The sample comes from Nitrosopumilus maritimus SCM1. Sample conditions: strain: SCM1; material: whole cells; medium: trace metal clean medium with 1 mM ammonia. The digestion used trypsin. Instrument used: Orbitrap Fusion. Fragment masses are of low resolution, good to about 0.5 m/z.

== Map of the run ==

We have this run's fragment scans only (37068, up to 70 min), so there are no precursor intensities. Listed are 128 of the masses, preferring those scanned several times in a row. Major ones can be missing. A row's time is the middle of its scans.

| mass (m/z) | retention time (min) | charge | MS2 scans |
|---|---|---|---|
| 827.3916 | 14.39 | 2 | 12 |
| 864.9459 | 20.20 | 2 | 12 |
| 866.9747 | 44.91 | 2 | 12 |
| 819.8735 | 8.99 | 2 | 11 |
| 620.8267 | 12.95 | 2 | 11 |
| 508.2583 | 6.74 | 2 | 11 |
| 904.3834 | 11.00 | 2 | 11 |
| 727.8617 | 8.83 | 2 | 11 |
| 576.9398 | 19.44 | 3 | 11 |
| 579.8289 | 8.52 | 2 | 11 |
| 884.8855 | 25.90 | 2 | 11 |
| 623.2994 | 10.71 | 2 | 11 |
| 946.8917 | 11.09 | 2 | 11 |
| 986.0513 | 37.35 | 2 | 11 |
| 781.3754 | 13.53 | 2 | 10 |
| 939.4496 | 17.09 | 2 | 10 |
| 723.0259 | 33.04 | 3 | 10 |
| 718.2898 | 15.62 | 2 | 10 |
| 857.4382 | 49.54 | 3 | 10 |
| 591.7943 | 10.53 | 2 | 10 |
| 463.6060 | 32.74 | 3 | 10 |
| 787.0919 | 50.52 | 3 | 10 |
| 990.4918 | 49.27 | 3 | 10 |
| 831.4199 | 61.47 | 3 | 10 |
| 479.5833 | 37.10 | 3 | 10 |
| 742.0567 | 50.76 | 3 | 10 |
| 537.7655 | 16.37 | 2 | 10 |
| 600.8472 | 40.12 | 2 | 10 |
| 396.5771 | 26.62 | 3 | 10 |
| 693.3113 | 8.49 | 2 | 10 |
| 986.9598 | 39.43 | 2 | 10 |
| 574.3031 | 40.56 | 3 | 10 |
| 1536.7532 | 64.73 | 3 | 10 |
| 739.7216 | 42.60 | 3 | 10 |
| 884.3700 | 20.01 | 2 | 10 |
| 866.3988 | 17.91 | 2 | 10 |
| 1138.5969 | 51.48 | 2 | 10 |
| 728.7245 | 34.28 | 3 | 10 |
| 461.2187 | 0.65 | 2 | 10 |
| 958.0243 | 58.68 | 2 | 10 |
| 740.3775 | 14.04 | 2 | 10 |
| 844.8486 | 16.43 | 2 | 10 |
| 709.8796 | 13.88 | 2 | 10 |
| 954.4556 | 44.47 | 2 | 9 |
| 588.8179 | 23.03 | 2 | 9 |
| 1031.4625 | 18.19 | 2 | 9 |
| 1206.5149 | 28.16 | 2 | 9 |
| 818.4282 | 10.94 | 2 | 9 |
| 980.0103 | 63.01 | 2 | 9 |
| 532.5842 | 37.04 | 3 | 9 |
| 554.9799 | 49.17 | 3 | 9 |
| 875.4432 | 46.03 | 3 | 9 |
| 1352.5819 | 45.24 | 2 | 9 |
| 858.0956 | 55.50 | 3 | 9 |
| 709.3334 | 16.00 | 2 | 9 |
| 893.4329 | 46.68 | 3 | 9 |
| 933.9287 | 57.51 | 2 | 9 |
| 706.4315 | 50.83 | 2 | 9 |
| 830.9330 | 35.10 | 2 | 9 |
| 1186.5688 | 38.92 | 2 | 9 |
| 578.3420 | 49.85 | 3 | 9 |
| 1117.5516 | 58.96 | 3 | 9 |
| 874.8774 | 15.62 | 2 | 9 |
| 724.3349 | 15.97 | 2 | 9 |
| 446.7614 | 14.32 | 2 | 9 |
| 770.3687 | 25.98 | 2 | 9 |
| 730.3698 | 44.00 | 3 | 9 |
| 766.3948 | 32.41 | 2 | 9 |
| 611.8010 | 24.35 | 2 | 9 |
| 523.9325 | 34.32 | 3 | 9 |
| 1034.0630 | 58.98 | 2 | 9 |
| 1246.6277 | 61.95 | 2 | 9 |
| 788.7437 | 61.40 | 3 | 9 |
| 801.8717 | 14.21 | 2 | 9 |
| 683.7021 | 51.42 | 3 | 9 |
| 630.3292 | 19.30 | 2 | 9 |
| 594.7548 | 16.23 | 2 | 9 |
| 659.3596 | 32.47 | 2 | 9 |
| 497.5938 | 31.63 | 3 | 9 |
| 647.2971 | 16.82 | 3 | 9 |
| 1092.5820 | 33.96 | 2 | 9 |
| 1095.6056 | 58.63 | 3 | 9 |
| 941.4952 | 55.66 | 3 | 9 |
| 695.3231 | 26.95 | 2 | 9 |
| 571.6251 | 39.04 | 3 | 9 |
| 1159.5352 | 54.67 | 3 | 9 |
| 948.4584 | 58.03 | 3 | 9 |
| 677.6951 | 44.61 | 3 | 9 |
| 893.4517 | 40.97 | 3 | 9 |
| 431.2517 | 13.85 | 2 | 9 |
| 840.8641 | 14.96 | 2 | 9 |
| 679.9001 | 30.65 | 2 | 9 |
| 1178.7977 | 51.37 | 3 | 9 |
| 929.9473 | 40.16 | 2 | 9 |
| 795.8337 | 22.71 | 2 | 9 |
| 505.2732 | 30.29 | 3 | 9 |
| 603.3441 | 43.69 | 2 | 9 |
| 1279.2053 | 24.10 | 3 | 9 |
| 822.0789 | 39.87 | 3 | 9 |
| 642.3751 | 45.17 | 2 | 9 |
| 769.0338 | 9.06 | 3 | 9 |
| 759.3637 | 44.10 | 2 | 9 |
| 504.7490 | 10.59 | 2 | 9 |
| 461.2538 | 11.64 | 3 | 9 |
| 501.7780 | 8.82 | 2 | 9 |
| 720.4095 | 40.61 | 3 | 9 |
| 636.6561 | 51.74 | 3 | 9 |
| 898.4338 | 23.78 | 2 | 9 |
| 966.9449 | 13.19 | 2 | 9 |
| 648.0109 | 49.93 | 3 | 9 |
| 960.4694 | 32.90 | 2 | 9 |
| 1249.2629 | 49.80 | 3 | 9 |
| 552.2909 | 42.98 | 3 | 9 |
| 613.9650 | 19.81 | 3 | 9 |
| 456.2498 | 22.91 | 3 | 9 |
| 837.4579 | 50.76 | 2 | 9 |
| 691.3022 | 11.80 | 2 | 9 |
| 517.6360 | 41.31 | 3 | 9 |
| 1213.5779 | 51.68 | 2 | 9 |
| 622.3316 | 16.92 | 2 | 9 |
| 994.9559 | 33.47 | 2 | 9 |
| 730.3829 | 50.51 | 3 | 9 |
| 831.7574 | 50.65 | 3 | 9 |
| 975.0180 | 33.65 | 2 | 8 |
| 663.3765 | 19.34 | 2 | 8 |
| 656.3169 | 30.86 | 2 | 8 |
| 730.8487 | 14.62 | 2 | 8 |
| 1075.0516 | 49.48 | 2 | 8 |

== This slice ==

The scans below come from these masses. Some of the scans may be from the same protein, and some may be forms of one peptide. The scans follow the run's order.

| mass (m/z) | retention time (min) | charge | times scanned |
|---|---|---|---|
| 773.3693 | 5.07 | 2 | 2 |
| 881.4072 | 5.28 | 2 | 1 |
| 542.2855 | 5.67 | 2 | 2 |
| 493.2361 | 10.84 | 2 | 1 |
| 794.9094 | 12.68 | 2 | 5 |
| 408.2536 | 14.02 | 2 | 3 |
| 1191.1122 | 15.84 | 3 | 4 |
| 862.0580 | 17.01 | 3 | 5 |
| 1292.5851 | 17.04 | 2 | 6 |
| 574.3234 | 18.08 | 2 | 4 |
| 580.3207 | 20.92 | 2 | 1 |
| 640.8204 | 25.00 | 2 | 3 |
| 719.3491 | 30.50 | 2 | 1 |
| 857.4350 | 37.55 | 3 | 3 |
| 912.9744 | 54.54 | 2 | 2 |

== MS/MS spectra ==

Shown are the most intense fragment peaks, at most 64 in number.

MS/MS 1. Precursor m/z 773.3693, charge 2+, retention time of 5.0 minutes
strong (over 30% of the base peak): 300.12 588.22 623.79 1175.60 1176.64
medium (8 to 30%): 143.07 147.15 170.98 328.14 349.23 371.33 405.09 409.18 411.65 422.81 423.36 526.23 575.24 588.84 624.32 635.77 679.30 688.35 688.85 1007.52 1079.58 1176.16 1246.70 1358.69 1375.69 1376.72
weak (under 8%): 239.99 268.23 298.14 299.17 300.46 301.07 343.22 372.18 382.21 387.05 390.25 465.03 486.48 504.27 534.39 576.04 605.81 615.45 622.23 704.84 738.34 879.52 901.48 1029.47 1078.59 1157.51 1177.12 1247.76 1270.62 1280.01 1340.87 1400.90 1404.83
Interpretation: AVEAPAEESKEEEK 99%
Source protein: 30S ribosomal protein S24e (Nmar_0535, A9A218)
Peak assignments: y1+ 147.15 | y3+ 405.09 | y4+ 534.39 | y8+ 1007.52 | y8++ 504.27 | y9+ 1078.59 | y10+ 1175.60 | y10++ 588.22 | y11+ 1246.70 | y11++ 623.79 | y12+ 1375.69 | y12++ 688.35 | b2+ 170.98 | b3+ 300.12 | b4+ 371.33 | b12+ 1270.62 | b12++ 635.77 | y10-H2O+ 1157.51 | y12-NH3+ 1358.69 | a2+ 143.07 | a4+ 343.22 | b4+ iso1 372.18 | y11+ iso1 1247.76 | y12+ iso1 1376.72

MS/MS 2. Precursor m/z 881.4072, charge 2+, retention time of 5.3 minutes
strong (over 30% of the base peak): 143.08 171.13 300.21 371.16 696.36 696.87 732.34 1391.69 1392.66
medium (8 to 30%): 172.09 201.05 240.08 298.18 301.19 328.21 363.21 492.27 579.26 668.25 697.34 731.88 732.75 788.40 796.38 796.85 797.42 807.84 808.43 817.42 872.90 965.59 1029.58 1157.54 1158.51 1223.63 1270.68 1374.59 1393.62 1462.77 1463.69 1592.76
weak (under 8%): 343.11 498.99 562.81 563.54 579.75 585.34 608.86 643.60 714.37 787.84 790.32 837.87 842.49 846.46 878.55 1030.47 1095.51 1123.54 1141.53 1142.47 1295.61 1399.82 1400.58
Against scan 1, the neutral mass is about 216.08 Da heavier. The peaks in common include that scan's b2+, b3+, b4+ and b12+. Moved by the same mass, divided by the ion's charge: scan 1's y1+ to 363.21 (y3+ here), y8+ to 1223.63 (y10+ here), y10+ to 1391.69 (y12+ here), y10++ to 696.36 (y12++ here), y11+ to 1462.77 (y13+ here).
Interpretation: AVEAPAEESKEEEKSE 99%
Source protein: 30S ribosomal protein S24e (Nmar_0535, A9A218)
Peak assignments: y3+ 363.21 | y4+ 492.27 | y7+ 878.55 | y8+ 965.59 | y10+ 1223.63 | y12+ 1391.69 | y12++ 696.36 | y13+ 1462.77 | y13++ 731.88 | y14++ 796.85 | b2+ 171.13 | b3+ 300.21 | b4+ 371.16 | b7+ 668.25 | b8+ 797.42 | b11+ 1141.53 | b12+ 1270.68 | b13+ 1399.82 | b15++ 807.84 | y12-NH3+ 1374.59 | b11-H2O+ 1123.54 | a2+ 143.08 | a4+ 343.11 | y12+ iso1 1392.66

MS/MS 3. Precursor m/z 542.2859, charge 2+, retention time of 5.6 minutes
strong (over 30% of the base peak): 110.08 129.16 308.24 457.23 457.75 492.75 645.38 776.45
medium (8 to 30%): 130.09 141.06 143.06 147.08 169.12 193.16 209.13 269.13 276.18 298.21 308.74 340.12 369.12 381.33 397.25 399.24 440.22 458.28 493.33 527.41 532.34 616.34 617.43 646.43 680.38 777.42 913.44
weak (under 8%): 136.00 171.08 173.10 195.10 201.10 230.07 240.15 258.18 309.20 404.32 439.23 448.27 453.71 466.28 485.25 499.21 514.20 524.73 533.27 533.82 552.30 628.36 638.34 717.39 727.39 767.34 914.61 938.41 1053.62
Interpretation: VAHMLQQEK 99%
Source protein: Signal recognition particle receptor FtsY (ftsY, A9A593)
Peak assignments: y1+ 147.08 | y2+ 276.18 | y3+ 404.32 | y4+ 532.34 | y5+ 645.38 | y6+ 776.45 | y7+ 913.44 | y7++ 457.23 | y8++ 492.75 | b2+ 171.08 | b3+ 308.24 | b4+ 439.23 | b5+ 552.30 | b6+ 680.38 | y1-H2O+ 129.16 | y2-H2O+ 258.18 | y4-H2O+ 514.20 | y5-NH3+ 628.36 | y7-H2O++ 448.27 | a2+ 143.06 | H immonium 110.08 | y5+ iso1 646.43 | y6+ iso1 777.42 | y7+ iso1 914.61

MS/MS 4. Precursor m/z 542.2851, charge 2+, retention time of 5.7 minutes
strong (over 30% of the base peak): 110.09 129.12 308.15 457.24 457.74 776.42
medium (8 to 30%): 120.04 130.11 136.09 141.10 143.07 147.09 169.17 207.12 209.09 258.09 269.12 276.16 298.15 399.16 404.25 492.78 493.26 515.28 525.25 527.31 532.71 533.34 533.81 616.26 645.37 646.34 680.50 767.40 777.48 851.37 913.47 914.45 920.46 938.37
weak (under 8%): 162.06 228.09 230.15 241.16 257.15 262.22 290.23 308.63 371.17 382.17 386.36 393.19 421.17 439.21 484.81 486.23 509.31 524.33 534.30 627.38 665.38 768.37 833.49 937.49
The same precursor as scan 3 and at about the same time. Recurring here: scan 3's y1+, y2+, y3+, y5+, y6+, y7+, y7++ and y8++.
Interpretation: VAHMLQQEK 99%
Source protein: Signal recognition particle receptor FtsY (ftsY, A9A593)
Peak assignments: y1+ 147.09 | y2+ 276.16 | y3+ 404.25 | y5+ 645.37 | y6+ 776.42 | y7+ 913.47 | y7++ 457.24 | y8++ 492.78 | b3+ 308.15 | b4+ 439.21 | b6+ 680.50 | b8+ 937.49 | y1-H2O+ 129.12 | y3-H2O+ 386.36 | y4-NH3+ 515.28 | y5-H2O+ 627.38 | b3-H2O+ 290.23 | b4-H2O+ 421.17 | b8-NH3+ 920.46 | a2+ 143.07 | a5+ 524.33 | precursor-H2O++ 533.34 | H immonium 110.09 | y5+ iso1 646.34 | y6+ iso1 777.48

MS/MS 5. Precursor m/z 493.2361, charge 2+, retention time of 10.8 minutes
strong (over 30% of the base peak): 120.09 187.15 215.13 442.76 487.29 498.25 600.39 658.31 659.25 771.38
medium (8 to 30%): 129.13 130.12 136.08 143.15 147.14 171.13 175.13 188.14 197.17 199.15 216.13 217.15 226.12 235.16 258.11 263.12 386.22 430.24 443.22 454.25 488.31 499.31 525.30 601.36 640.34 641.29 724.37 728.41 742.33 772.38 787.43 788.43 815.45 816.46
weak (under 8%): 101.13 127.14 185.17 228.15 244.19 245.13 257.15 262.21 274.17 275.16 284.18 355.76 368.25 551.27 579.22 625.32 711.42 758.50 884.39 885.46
Interpretation: TPFDSYQK 99%
Source protein: Uncharacterized protein (Nmar_0271, A9A339)
Peak assignments: y1+ 147.14 | y2+ 275.16 | y4+ 525.30 | y4++ 263.12 | y5+ 640.34 | y6+ 787.43 | y7+ 884.39 | y7++ 442.76 | b2+ 199.15 | b6+ 711.42 | y1-H2O+ 129.13 | y2-H2O+ 257.15 | y2-NH3+ 258.11 | a2+ 171.13 | F immonium 120.09 | Y immonium 136.08 | y6+ iso1 788.43

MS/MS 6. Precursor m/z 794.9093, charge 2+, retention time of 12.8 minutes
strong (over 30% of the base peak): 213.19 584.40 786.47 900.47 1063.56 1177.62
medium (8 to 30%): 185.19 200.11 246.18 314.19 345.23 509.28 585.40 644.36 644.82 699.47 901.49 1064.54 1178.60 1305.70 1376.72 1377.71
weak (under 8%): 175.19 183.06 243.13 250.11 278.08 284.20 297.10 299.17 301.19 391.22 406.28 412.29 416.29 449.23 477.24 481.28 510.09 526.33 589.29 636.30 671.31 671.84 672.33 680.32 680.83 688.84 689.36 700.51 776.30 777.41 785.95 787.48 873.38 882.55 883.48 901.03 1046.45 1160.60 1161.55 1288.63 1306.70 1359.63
Interpretation: LVAQNYNSDPAAVAR 99%
Source protein: Signal recognition particle receptor FtsY (ftsY, A9A593)
Peak assignments: y1+ 175.19 | y2+ 246.18 | y3+ 345.23 | y4+ 416.29 | y6+ 584.40 | y7+ 699.47 | y8+ 786.47 | y9+ 900.47 | y10+ 1063.56 | y11+ 1177.62 | y11++ 589.29 | y12+ 1305.70 | y13+ 1376.72 | y13++ 688.84 | b2+ 213.19 | b3+ 284.20 | b4+ 412.29 | b5+ 526.33 | b6+ 689.36 | y9-H2O+ 882.55 | y9-NH3+ 883.48 | y10-NH3+ 1046.45 | y11-NH3+ 1160.60 | y12-NH3+ 1288.63 | y12-H2O++ 644.36 | y13-NH3+ 1359.63 | b5-NH3+ 509.28 | b6-H2O+ 671.31 | b6-NH3+ 672.33 | b8-NH3+ 873.38 | a2+ 185.19 | precursor-H2O++ 785.95 | b5-NH3+ iso1 510.09 | y6+ iso1 585.40 | y7+ iso1 700.51 | y8+ iso1 787.48 | y10+ iso1 1064.54 | y11-NH3+ iso1 1161.55 | y11+ iso1 1178.60 | y12+ iso1 1306.70 | y13+ iso1 1377.71

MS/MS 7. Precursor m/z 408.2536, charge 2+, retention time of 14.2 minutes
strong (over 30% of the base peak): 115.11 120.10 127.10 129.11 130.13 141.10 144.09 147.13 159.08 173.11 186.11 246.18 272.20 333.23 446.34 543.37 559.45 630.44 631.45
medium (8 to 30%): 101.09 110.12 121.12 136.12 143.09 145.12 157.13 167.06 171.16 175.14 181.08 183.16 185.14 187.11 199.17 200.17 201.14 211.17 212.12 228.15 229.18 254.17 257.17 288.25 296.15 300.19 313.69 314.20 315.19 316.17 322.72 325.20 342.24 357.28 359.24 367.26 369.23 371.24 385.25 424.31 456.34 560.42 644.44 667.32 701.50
Interpretation: GGAALSIVK 99%
Source protein: Signal recognition particle receptor FtsY (ftsY, A9A593)
Peak assignments: y1+ 147.13 | y2+ 246.18 | y3+ 359.24 | y4+ 446.34 | y5+ 559.45 | y6+ 630.44 | y7+ 701.50 | b2+ 115.11 | b3+ 186.11 | b4+ 257.17 | y1-H2O+ 129.11 | y2-H2O+ 228.15 | y2-NH3+ or a4+ 229.18 | y5+ iso1 560.42 | y6+ iso1 631.45

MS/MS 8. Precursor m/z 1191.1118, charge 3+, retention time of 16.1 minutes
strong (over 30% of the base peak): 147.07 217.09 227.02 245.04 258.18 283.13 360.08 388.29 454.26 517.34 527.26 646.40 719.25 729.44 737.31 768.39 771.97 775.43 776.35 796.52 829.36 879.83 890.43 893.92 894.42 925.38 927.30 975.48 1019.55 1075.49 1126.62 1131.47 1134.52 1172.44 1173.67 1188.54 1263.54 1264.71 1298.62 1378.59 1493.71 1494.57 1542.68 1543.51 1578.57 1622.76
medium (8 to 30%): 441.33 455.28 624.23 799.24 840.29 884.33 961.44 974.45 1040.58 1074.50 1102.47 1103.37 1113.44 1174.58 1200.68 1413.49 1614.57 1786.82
Interpretation: DGKPEPGDEDEEDEDEYEDDEDEDEEEIQK 99%
Source protein: Signal recognition particle receptor FtsY (ftsY, A9A593)
Peak assignments: y1+ 147.07 | y3+ 388.29 | y4+ 517.34 | y5+ 646.40 | y6+ 775.43 | y7+ 890.43 | y8+ 1019.55 | y9+ 1134.52 | y10+ 1263.54 | y11+ 1378.59 | y12+ 1493.71 | y13+ 1622.76 | b5+ 527.26 | b6+ 624.23 | b8+ 796.52 | b9+ 925.38 | b12+ 1298.62 | b13+ 1413.49 | b14+ 1542.68 | b14++ 771.97 | b15++ 829.36 | b16+ 1786.82 | b16++ 893.92 | b17++ 975.48 | b3-H2O+ 283.13 | y10+ iso1 1264.71 | y12+ iso1 1494.57 | b14+ iso1 1543.51

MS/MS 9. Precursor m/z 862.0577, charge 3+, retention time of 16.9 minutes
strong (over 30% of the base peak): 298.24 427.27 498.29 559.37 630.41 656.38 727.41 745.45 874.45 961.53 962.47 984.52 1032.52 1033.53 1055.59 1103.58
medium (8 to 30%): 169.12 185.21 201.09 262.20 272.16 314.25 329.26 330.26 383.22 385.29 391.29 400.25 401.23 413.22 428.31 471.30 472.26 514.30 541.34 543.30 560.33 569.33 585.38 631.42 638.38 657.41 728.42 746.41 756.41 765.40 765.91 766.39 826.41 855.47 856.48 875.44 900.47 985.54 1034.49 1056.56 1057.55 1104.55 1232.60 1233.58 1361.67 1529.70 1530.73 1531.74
Interpretation: LAEAEAAAQEAPAEEAASEDAPAEDK 99%
Source protein: 30S ribosomal protein S24e (Nmar_0535, A9A218)
Peak assignments: y2+ 262.20 | y3+ 391.29 | y5+ 559.37 | y6+ 630.41 | y7+ 745.45 | y8+ 874.45 | y9+ 961.53 | y10+ 1032.52 | y11+ 1103.58 | y12+ 1232.60 | y13+ 1361.67 | y15+ 1529.70 | y15++ 765.40 | b2+ 185.21 | b3+ 314.25 | b4+ 385.29 | b5+ 514.30 | b6+ 585.38 | b7+ 656.38 | b8+ 727.41 | b9+ 855.47 | b10+ 984.52 | b11+ 1055.59 | y5-H2O+ 541.34 | y15-H2O++ 756.41 | b7-H2O+ 638.38 | y5+ iso1 560.33 | y6+ iso1 631.42 | b7+ iso1 657.41 | y7+ iso1 746.41 | y8+ iso1 875.44 | y9+ iso1 962.47 | b10+ iso1 985.54 | y10+ iso1 1033.53 | b11+ iso1 1056.56 | y11+ iso1 1104.55 | y12+ iso1 1233.58 | y15+ iso1 1530.73

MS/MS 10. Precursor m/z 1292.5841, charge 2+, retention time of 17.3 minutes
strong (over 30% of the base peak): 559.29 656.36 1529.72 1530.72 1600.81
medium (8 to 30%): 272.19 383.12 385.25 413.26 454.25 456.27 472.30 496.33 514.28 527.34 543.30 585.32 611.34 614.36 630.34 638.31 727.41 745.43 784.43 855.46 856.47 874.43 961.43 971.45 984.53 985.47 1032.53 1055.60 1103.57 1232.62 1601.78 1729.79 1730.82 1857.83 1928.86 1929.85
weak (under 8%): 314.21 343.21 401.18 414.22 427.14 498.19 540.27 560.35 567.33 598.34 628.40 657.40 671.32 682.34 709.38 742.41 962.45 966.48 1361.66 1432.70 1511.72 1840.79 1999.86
Same neutral mass as scan 9, at another charge and at about the same time. Recurring here: scan 9's y7+, y8+, y9+, y10+, y11+, y12+, y13+ and y15+.
Interpretation: LAEAEAAAQEAPAEEAASEDAPAEDK 99%
Source protein: 30S ribosomal protein S24e (Nmar_0535, A9A218)
Peak assignments: y5+ 559.29 | y6+ 630.34 | y7+ 745.43 | y8+ 874.43 | y9+ 961.43 | y10+ 1032.53 | y11+ 1103.57 | y12+ 1232.62 | y13+ 1361.66 | y14+ 1432.70 | y15+ 1529.72 | y16+ 1600.81 | y17+ 1729.79 | y18+ 1857.83 | y19+ 1928.86 | y20+ 1999.86 | b3+ 314.21 | b4+ 385.25 | b5+ 514.28 | b6+ 585.32 | b7+ 656.36 | b8+ 727.41 | b9+ 855.46 | b10+ 984.53 | b11+ 1055.60 | y15-H2O+ 1511.72 | y18-NH3+ 1840.79 | b5-H2O+ 496.33 | b6-H2O+ 567.33 | b7-H2O+ 638.31 | b8-H2O+ 709.38 | b10-H2O+ 966.48 | a7+ 628.40 | y5+ iso1 560.35 | b7+ iso1 657.40 | b9+ iso1 856.47 | y9+ iso1 962.45 | b10+ iso1 985.47 | y15+ iso1 1530.72 | y16+ iso1 1601.78 | y17+ iso1 1730.82 | y19+ iso1 1929.85

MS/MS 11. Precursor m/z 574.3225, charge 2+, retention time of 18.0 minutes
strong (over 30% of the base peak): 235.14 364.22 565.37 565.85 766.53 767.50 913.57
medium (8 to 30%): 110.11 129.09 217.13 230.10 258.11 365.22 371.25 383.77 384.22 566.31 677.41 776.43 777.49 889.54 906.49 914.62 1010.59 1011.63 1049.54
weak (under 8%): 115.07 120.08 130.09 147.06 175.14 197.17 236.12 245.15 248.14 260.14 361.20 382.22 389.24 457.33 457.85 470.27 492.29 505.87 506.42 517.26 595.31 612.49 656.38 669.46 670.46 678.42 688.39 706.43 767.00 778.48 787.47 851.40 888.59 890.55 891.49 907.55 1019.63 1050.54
Interpretation: KLEAVDMITK 95%
Source protein: 30S ribosomal protein S24e (Nmar_0535, A9A218)
Peak assignments: y1+ 147.06 | y2+ 248.14 | y3+ 361.20 | y4+ 492.29 | y6+ 706.43 | y7++ 389.24 | y8+ 906.49 | y9+ 1019.63 | b3+ 371.25 | b6+ 656.38 | b7+ 787.47 | y1-H2O+ 129.09 | y2-H2O+ 230.10 | y6-H2O+ 688.39 | y8-H2O+ 888.59 | y8-NH3+ 889.54 | precursor-H2O++ 565.37 | y8-NH3+ iso1 890.55 | y8+ iso1 907.55

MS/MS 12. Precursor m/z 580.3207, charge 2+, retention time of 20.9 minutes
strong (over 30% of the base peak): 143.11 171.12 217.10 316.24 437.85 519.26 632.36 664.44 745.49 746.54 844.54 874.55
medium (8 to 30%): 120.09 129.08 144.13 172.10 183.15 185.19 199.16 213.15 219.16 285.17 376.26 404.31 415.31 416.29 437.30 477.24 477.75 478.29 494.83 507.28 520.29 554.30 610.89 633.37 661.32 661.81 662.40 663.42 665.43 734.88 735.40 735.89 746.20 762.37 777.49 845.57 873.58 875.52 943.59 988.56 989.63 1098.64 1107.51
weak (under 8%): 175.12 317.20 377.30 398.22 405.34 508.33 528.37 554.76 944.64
Interpretation: TDVVLIDTAGR 99%
Source protein: Signal recognition particle receptor FtsY (ftsY, A9A593)
Peak assignments: y1+ 175.12 | y4+ 404.31 | y5+ 519.26 | y6+ 632.36 | y7+ 745.49 | y8+ 844.54 | y9+ 943.59 | b2+ 217.10 | b3+ 316.24 | b4+ 415.31 | b5+ 528.37 | y3-H2O+ 285.17 | b2-H2O+ 199.16 | b4-NH3+ 398.22 | y4+ iso1 405.34 | y5+ iso1 520.29 | y6+ iso1 633.37 | y8+ iso1 845.57 | y9+ iso1 944.64

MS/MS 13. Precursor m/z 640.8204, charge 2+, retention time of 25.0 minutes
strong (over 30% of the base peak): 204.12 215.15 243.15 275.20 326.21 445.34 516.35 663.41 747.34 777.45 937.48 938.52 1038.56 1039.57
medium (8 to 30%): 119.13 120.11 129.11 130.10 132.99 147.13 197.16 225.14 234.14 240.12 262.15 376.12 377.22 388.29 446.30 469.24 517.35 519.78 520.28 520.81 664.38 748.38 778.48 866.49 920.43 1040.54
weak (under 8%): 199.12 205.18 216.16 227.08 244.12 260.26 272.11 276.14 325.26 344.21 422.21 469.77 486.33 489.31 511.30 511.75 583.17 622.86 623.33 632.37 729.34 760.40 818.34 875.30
Interpretation: ELTC(+57.02)NFAGLAGK 99%
Source protein: 30S ribosomal protein S24e (Nmar_0535, A9A218)
Peak assignments: y1+ 147.13 | y2+ 204.12 | y3+ 275.20 | y4+ 388.29 | y5+ 445.34 | y6+ 516.35 | y7+ 663.41 | y8+ 777.45 | y9+ 937.48 | y9++ 469.24 | y10+ 1038.56 | y10++ 519.78 | b2+ 243.15 | b3+ 344.21 | y1-H2O+ 129.11 | y8-NH3+ 760.40 | y9-NH3+ 920.43 | b2-H2O+ 225.14 | b3-H2O+ 326.21 | b4-H2O+ 486.33 | b6-H2O+ 747.34 | b7-H2O+ 818.34 | b8-H2O+ 875.30 | a2+ 215.15 | F immonium 120.11 | y5+ iso1 446.30 | y6+ iso1 517.35 | y7+ iso1 664.38 | b6-H2O+ iso1 748.38 | y8+ iso1 778.48 | y9+ iso1 938.52 | y10+ iso1 1039.57

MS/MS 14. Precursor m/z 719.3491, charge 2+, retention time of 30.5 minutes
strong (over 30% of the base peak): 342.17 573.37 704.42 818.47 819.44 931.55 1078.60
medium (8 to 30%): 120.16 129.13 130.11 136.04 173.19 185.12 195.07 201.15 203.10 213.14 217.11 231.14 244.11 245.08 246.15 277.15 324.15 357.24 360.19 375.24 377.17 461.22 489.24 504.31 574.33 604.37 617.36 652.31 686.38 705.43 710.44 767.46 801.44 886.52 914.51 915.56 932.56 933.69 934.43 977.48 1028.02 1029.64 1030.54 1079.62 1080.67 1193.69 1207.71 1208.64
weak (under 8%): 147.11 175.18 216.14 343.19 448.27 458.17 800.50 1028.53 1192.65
Interpretation: ETEFLNSLEEAR 99%
Source protein: Pyridoxamine 5'-phosphate oxidase-related FMN-binding (Nmar_0941, A9A2C6)
Peak assignments: y1+ 175.18 | y2+ 246.15 | y3+ 375.24 | y4+ 504.31 | y5+ 617.36 | y6+ 704.42 | y7+ 818.47 | y8+ 931.55 | y9+ 1078.60 | y10+ 1207.71 | y10++ 604.37 | b2+ 231.14 | b3+ 360.19 | b8+ 934.43 | b10+ 1192.65 | y3-H2O+ 357.24 | y6-H2O+ 686.38 | y7-H2O+ 800.50 | y7-NH3+ 801.44 | y8-NH3+ 914.51 | b2-H2O+ 213.14 | b3-H2O+ 342.17 | b4-H2O+ 489.24 | a2+ 203.10 | precursor-H2O++ 710.44 | F immonium 120.16 | y6+ iso1 705.43 | y7+ iso1 819.44 | y8-NH3+ iso1 915.56 | y8+ iso1 932.56 | y9+ iso1 1079.62 | y10+ iso1 1208.64

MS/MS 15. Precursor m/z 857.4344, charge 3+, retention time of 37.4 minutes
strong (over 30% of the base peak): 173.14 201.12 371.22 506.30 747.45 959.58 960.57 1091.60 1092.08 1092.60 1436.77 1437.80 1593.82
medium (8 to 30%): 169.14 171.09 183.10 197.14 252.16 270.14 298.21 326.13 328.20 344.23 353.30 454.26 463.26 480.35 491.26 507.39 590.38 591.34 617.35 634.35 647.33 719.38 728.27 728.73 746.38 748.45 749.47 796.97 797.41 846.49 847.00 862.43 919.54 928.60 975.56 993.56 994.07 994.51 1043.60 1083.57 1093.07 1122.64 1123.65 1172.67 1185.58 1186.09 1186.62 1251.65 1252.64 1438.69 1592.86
Interpretation: VTSTPVMYVGVGQEYPDLKPFDK 99%
Source protein: Signal recognition particle receptor FtsY (ftsY, A9A593)
Peak assignments: y4+ 506.30 | y5+ 634.35 | y6+ 747.45 | y7+ 862.43 | y8+ 959.58 | y8++ 480.35 | y9+ 1122.64 | y10+ 1251.65 | y12+ 1436.77 | y14+ 1592.86 | y14++ 796.97 | y15++ 846.49 | y17++ 993.56 | y19++ 1091.60 | y19+++ 728.27 | y21++ 1185.58 | b2+ 201.12 | y5-NH3+ 617.35 | b2-H2O+ 183.10 | b3-H2O+ 270.14 | b4-H2O+ 371.22 | a2+ 173.14 | y4+ iso1 507.39 | y6+ iso1 748.45 | y8+ iso1 960.57 | y10+ iso1 1252.64 | y12+ iso1 1437.80 | y14+ iso1 1593.82

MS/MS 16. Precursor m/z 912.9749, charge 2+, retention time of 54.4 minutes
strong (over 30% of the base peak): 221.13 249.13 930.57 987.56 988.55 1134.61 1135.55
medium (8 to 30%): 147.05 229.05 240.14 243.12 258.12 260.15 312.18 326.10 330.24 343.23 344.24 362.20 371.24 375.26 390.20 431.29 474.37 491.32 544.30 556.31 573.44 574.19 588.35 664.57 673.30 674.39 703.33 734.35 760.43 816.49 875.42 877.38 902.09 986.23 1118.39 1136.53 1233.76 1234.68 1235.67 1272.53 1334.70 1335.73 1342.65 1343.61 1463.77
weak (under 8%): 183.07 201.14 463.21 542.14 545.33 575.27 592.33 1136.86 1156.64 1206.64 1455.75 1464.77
Interpretation: TFLETVFGNLDNVDIK 99%
Source protein: Signal recognition particle receptor FtsY (ftsY, A9A593)
Peak assignments: y1+ 147.05 | y2+ 260.15 | y3+ 375.26 | y4+ 474.37 | y5+ 588.35 | y6+ 703.33 | y7+ 816.49 | y8+ 930.57 | y9+ 987.56 | y10+ 1134.61 | y11+ 1233.76 | y12+ 1334.70 | y13+ 1463.77 | b2+ 249.13 | b3+ 362.20 | b4+ 491.32 | b5+ 592.33 | y2-NH3+ 243.12 | b6-H2O+ 673.30 | b8-H2O+ 877.38 | a2+ 221.13 | a4+ 463.21 | b6-H2O+ iso1 674.39 | y9+ iso1 988.55 | y10+ iso1 1135.55 | y12+ iso1 1335.73 | y13+ iso1 1464.77

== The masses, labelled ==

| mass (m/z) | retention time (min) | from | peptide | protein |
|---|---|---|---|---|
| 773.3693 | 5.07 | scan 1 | AVEAPAEESKEEEK | 30S ribosomal protein S24e (A9A218) |
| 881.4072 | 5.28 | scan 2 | AVEAPAEESKEEEKSE | 30S ribosomal protein S24e (A9A218) |
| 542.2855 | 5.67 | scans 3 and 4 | VAHMLQQEK | ftsY |
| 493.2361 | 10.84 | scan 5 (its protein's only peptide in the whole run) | TPFDSYQK | Uncharacterized protein (A9A339) (rests on one peptide) |
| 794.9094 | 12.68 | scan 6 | LVAQNYNSDPAAVAR | ftsY |
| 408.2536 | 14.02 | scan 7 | GGAALSIVK | ftsY |
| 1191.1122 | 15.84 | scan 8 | DGKPEPGDEDEEDEDEYEDDEDEDEEEIQK | ftsY |
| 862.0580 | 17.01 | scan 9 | LAEAEAAAQEAPAEEAASEDAPAEDK | 30S ribosomal protein S24e (A9A218) |
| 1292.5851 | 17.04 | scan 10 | LAEAEAAAQEAPAEEAASEDAPAEDK | 30S ribosomal protein S24e (A9A218) |
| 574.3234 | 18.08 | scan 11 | KLEAVDMITK | 30S ribosomal protein S24e (A9A218) |
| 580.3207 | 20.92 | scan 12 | TDVVLIDTAGR | ftsY |
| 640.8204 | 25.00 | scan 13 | ELTC(+57.02)NFAGLAGK | 30S ribosomal protein S24e (A9A218) |
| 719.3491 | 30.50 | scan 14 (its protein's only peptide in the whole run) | ETEFLNSLEEAR | Pyridoxamine 5'-phosphate oxidase-related FMN-binding (A9A2C6) (rests on one peptide) |
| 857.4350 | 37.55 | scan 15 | VTSTPVMYVGVGQEYPDLKPFDK | ftsY |
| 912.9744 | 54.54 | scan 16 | TFLETVFGNLDNVDIK | ftsY |

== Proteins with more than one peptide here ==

- Scans 1, 2, 9, 10, 11 and 13: 5 peptides of 30S ribosomal protein S24e (Nmar_0535, A9A218). These scans cover residues 28-39, 42-51 and 106-147 of its 147 residues.
- Scans 3, 4, 6, 7, 8, 12, 15 and 16: 7 peptides of Signal recognition particle receptor FtsY (ftsY, A9A593). These scans cover residues 125-133, 163-177, 188-198, 260-291, 293-308 and 466-495 of its 513 residues.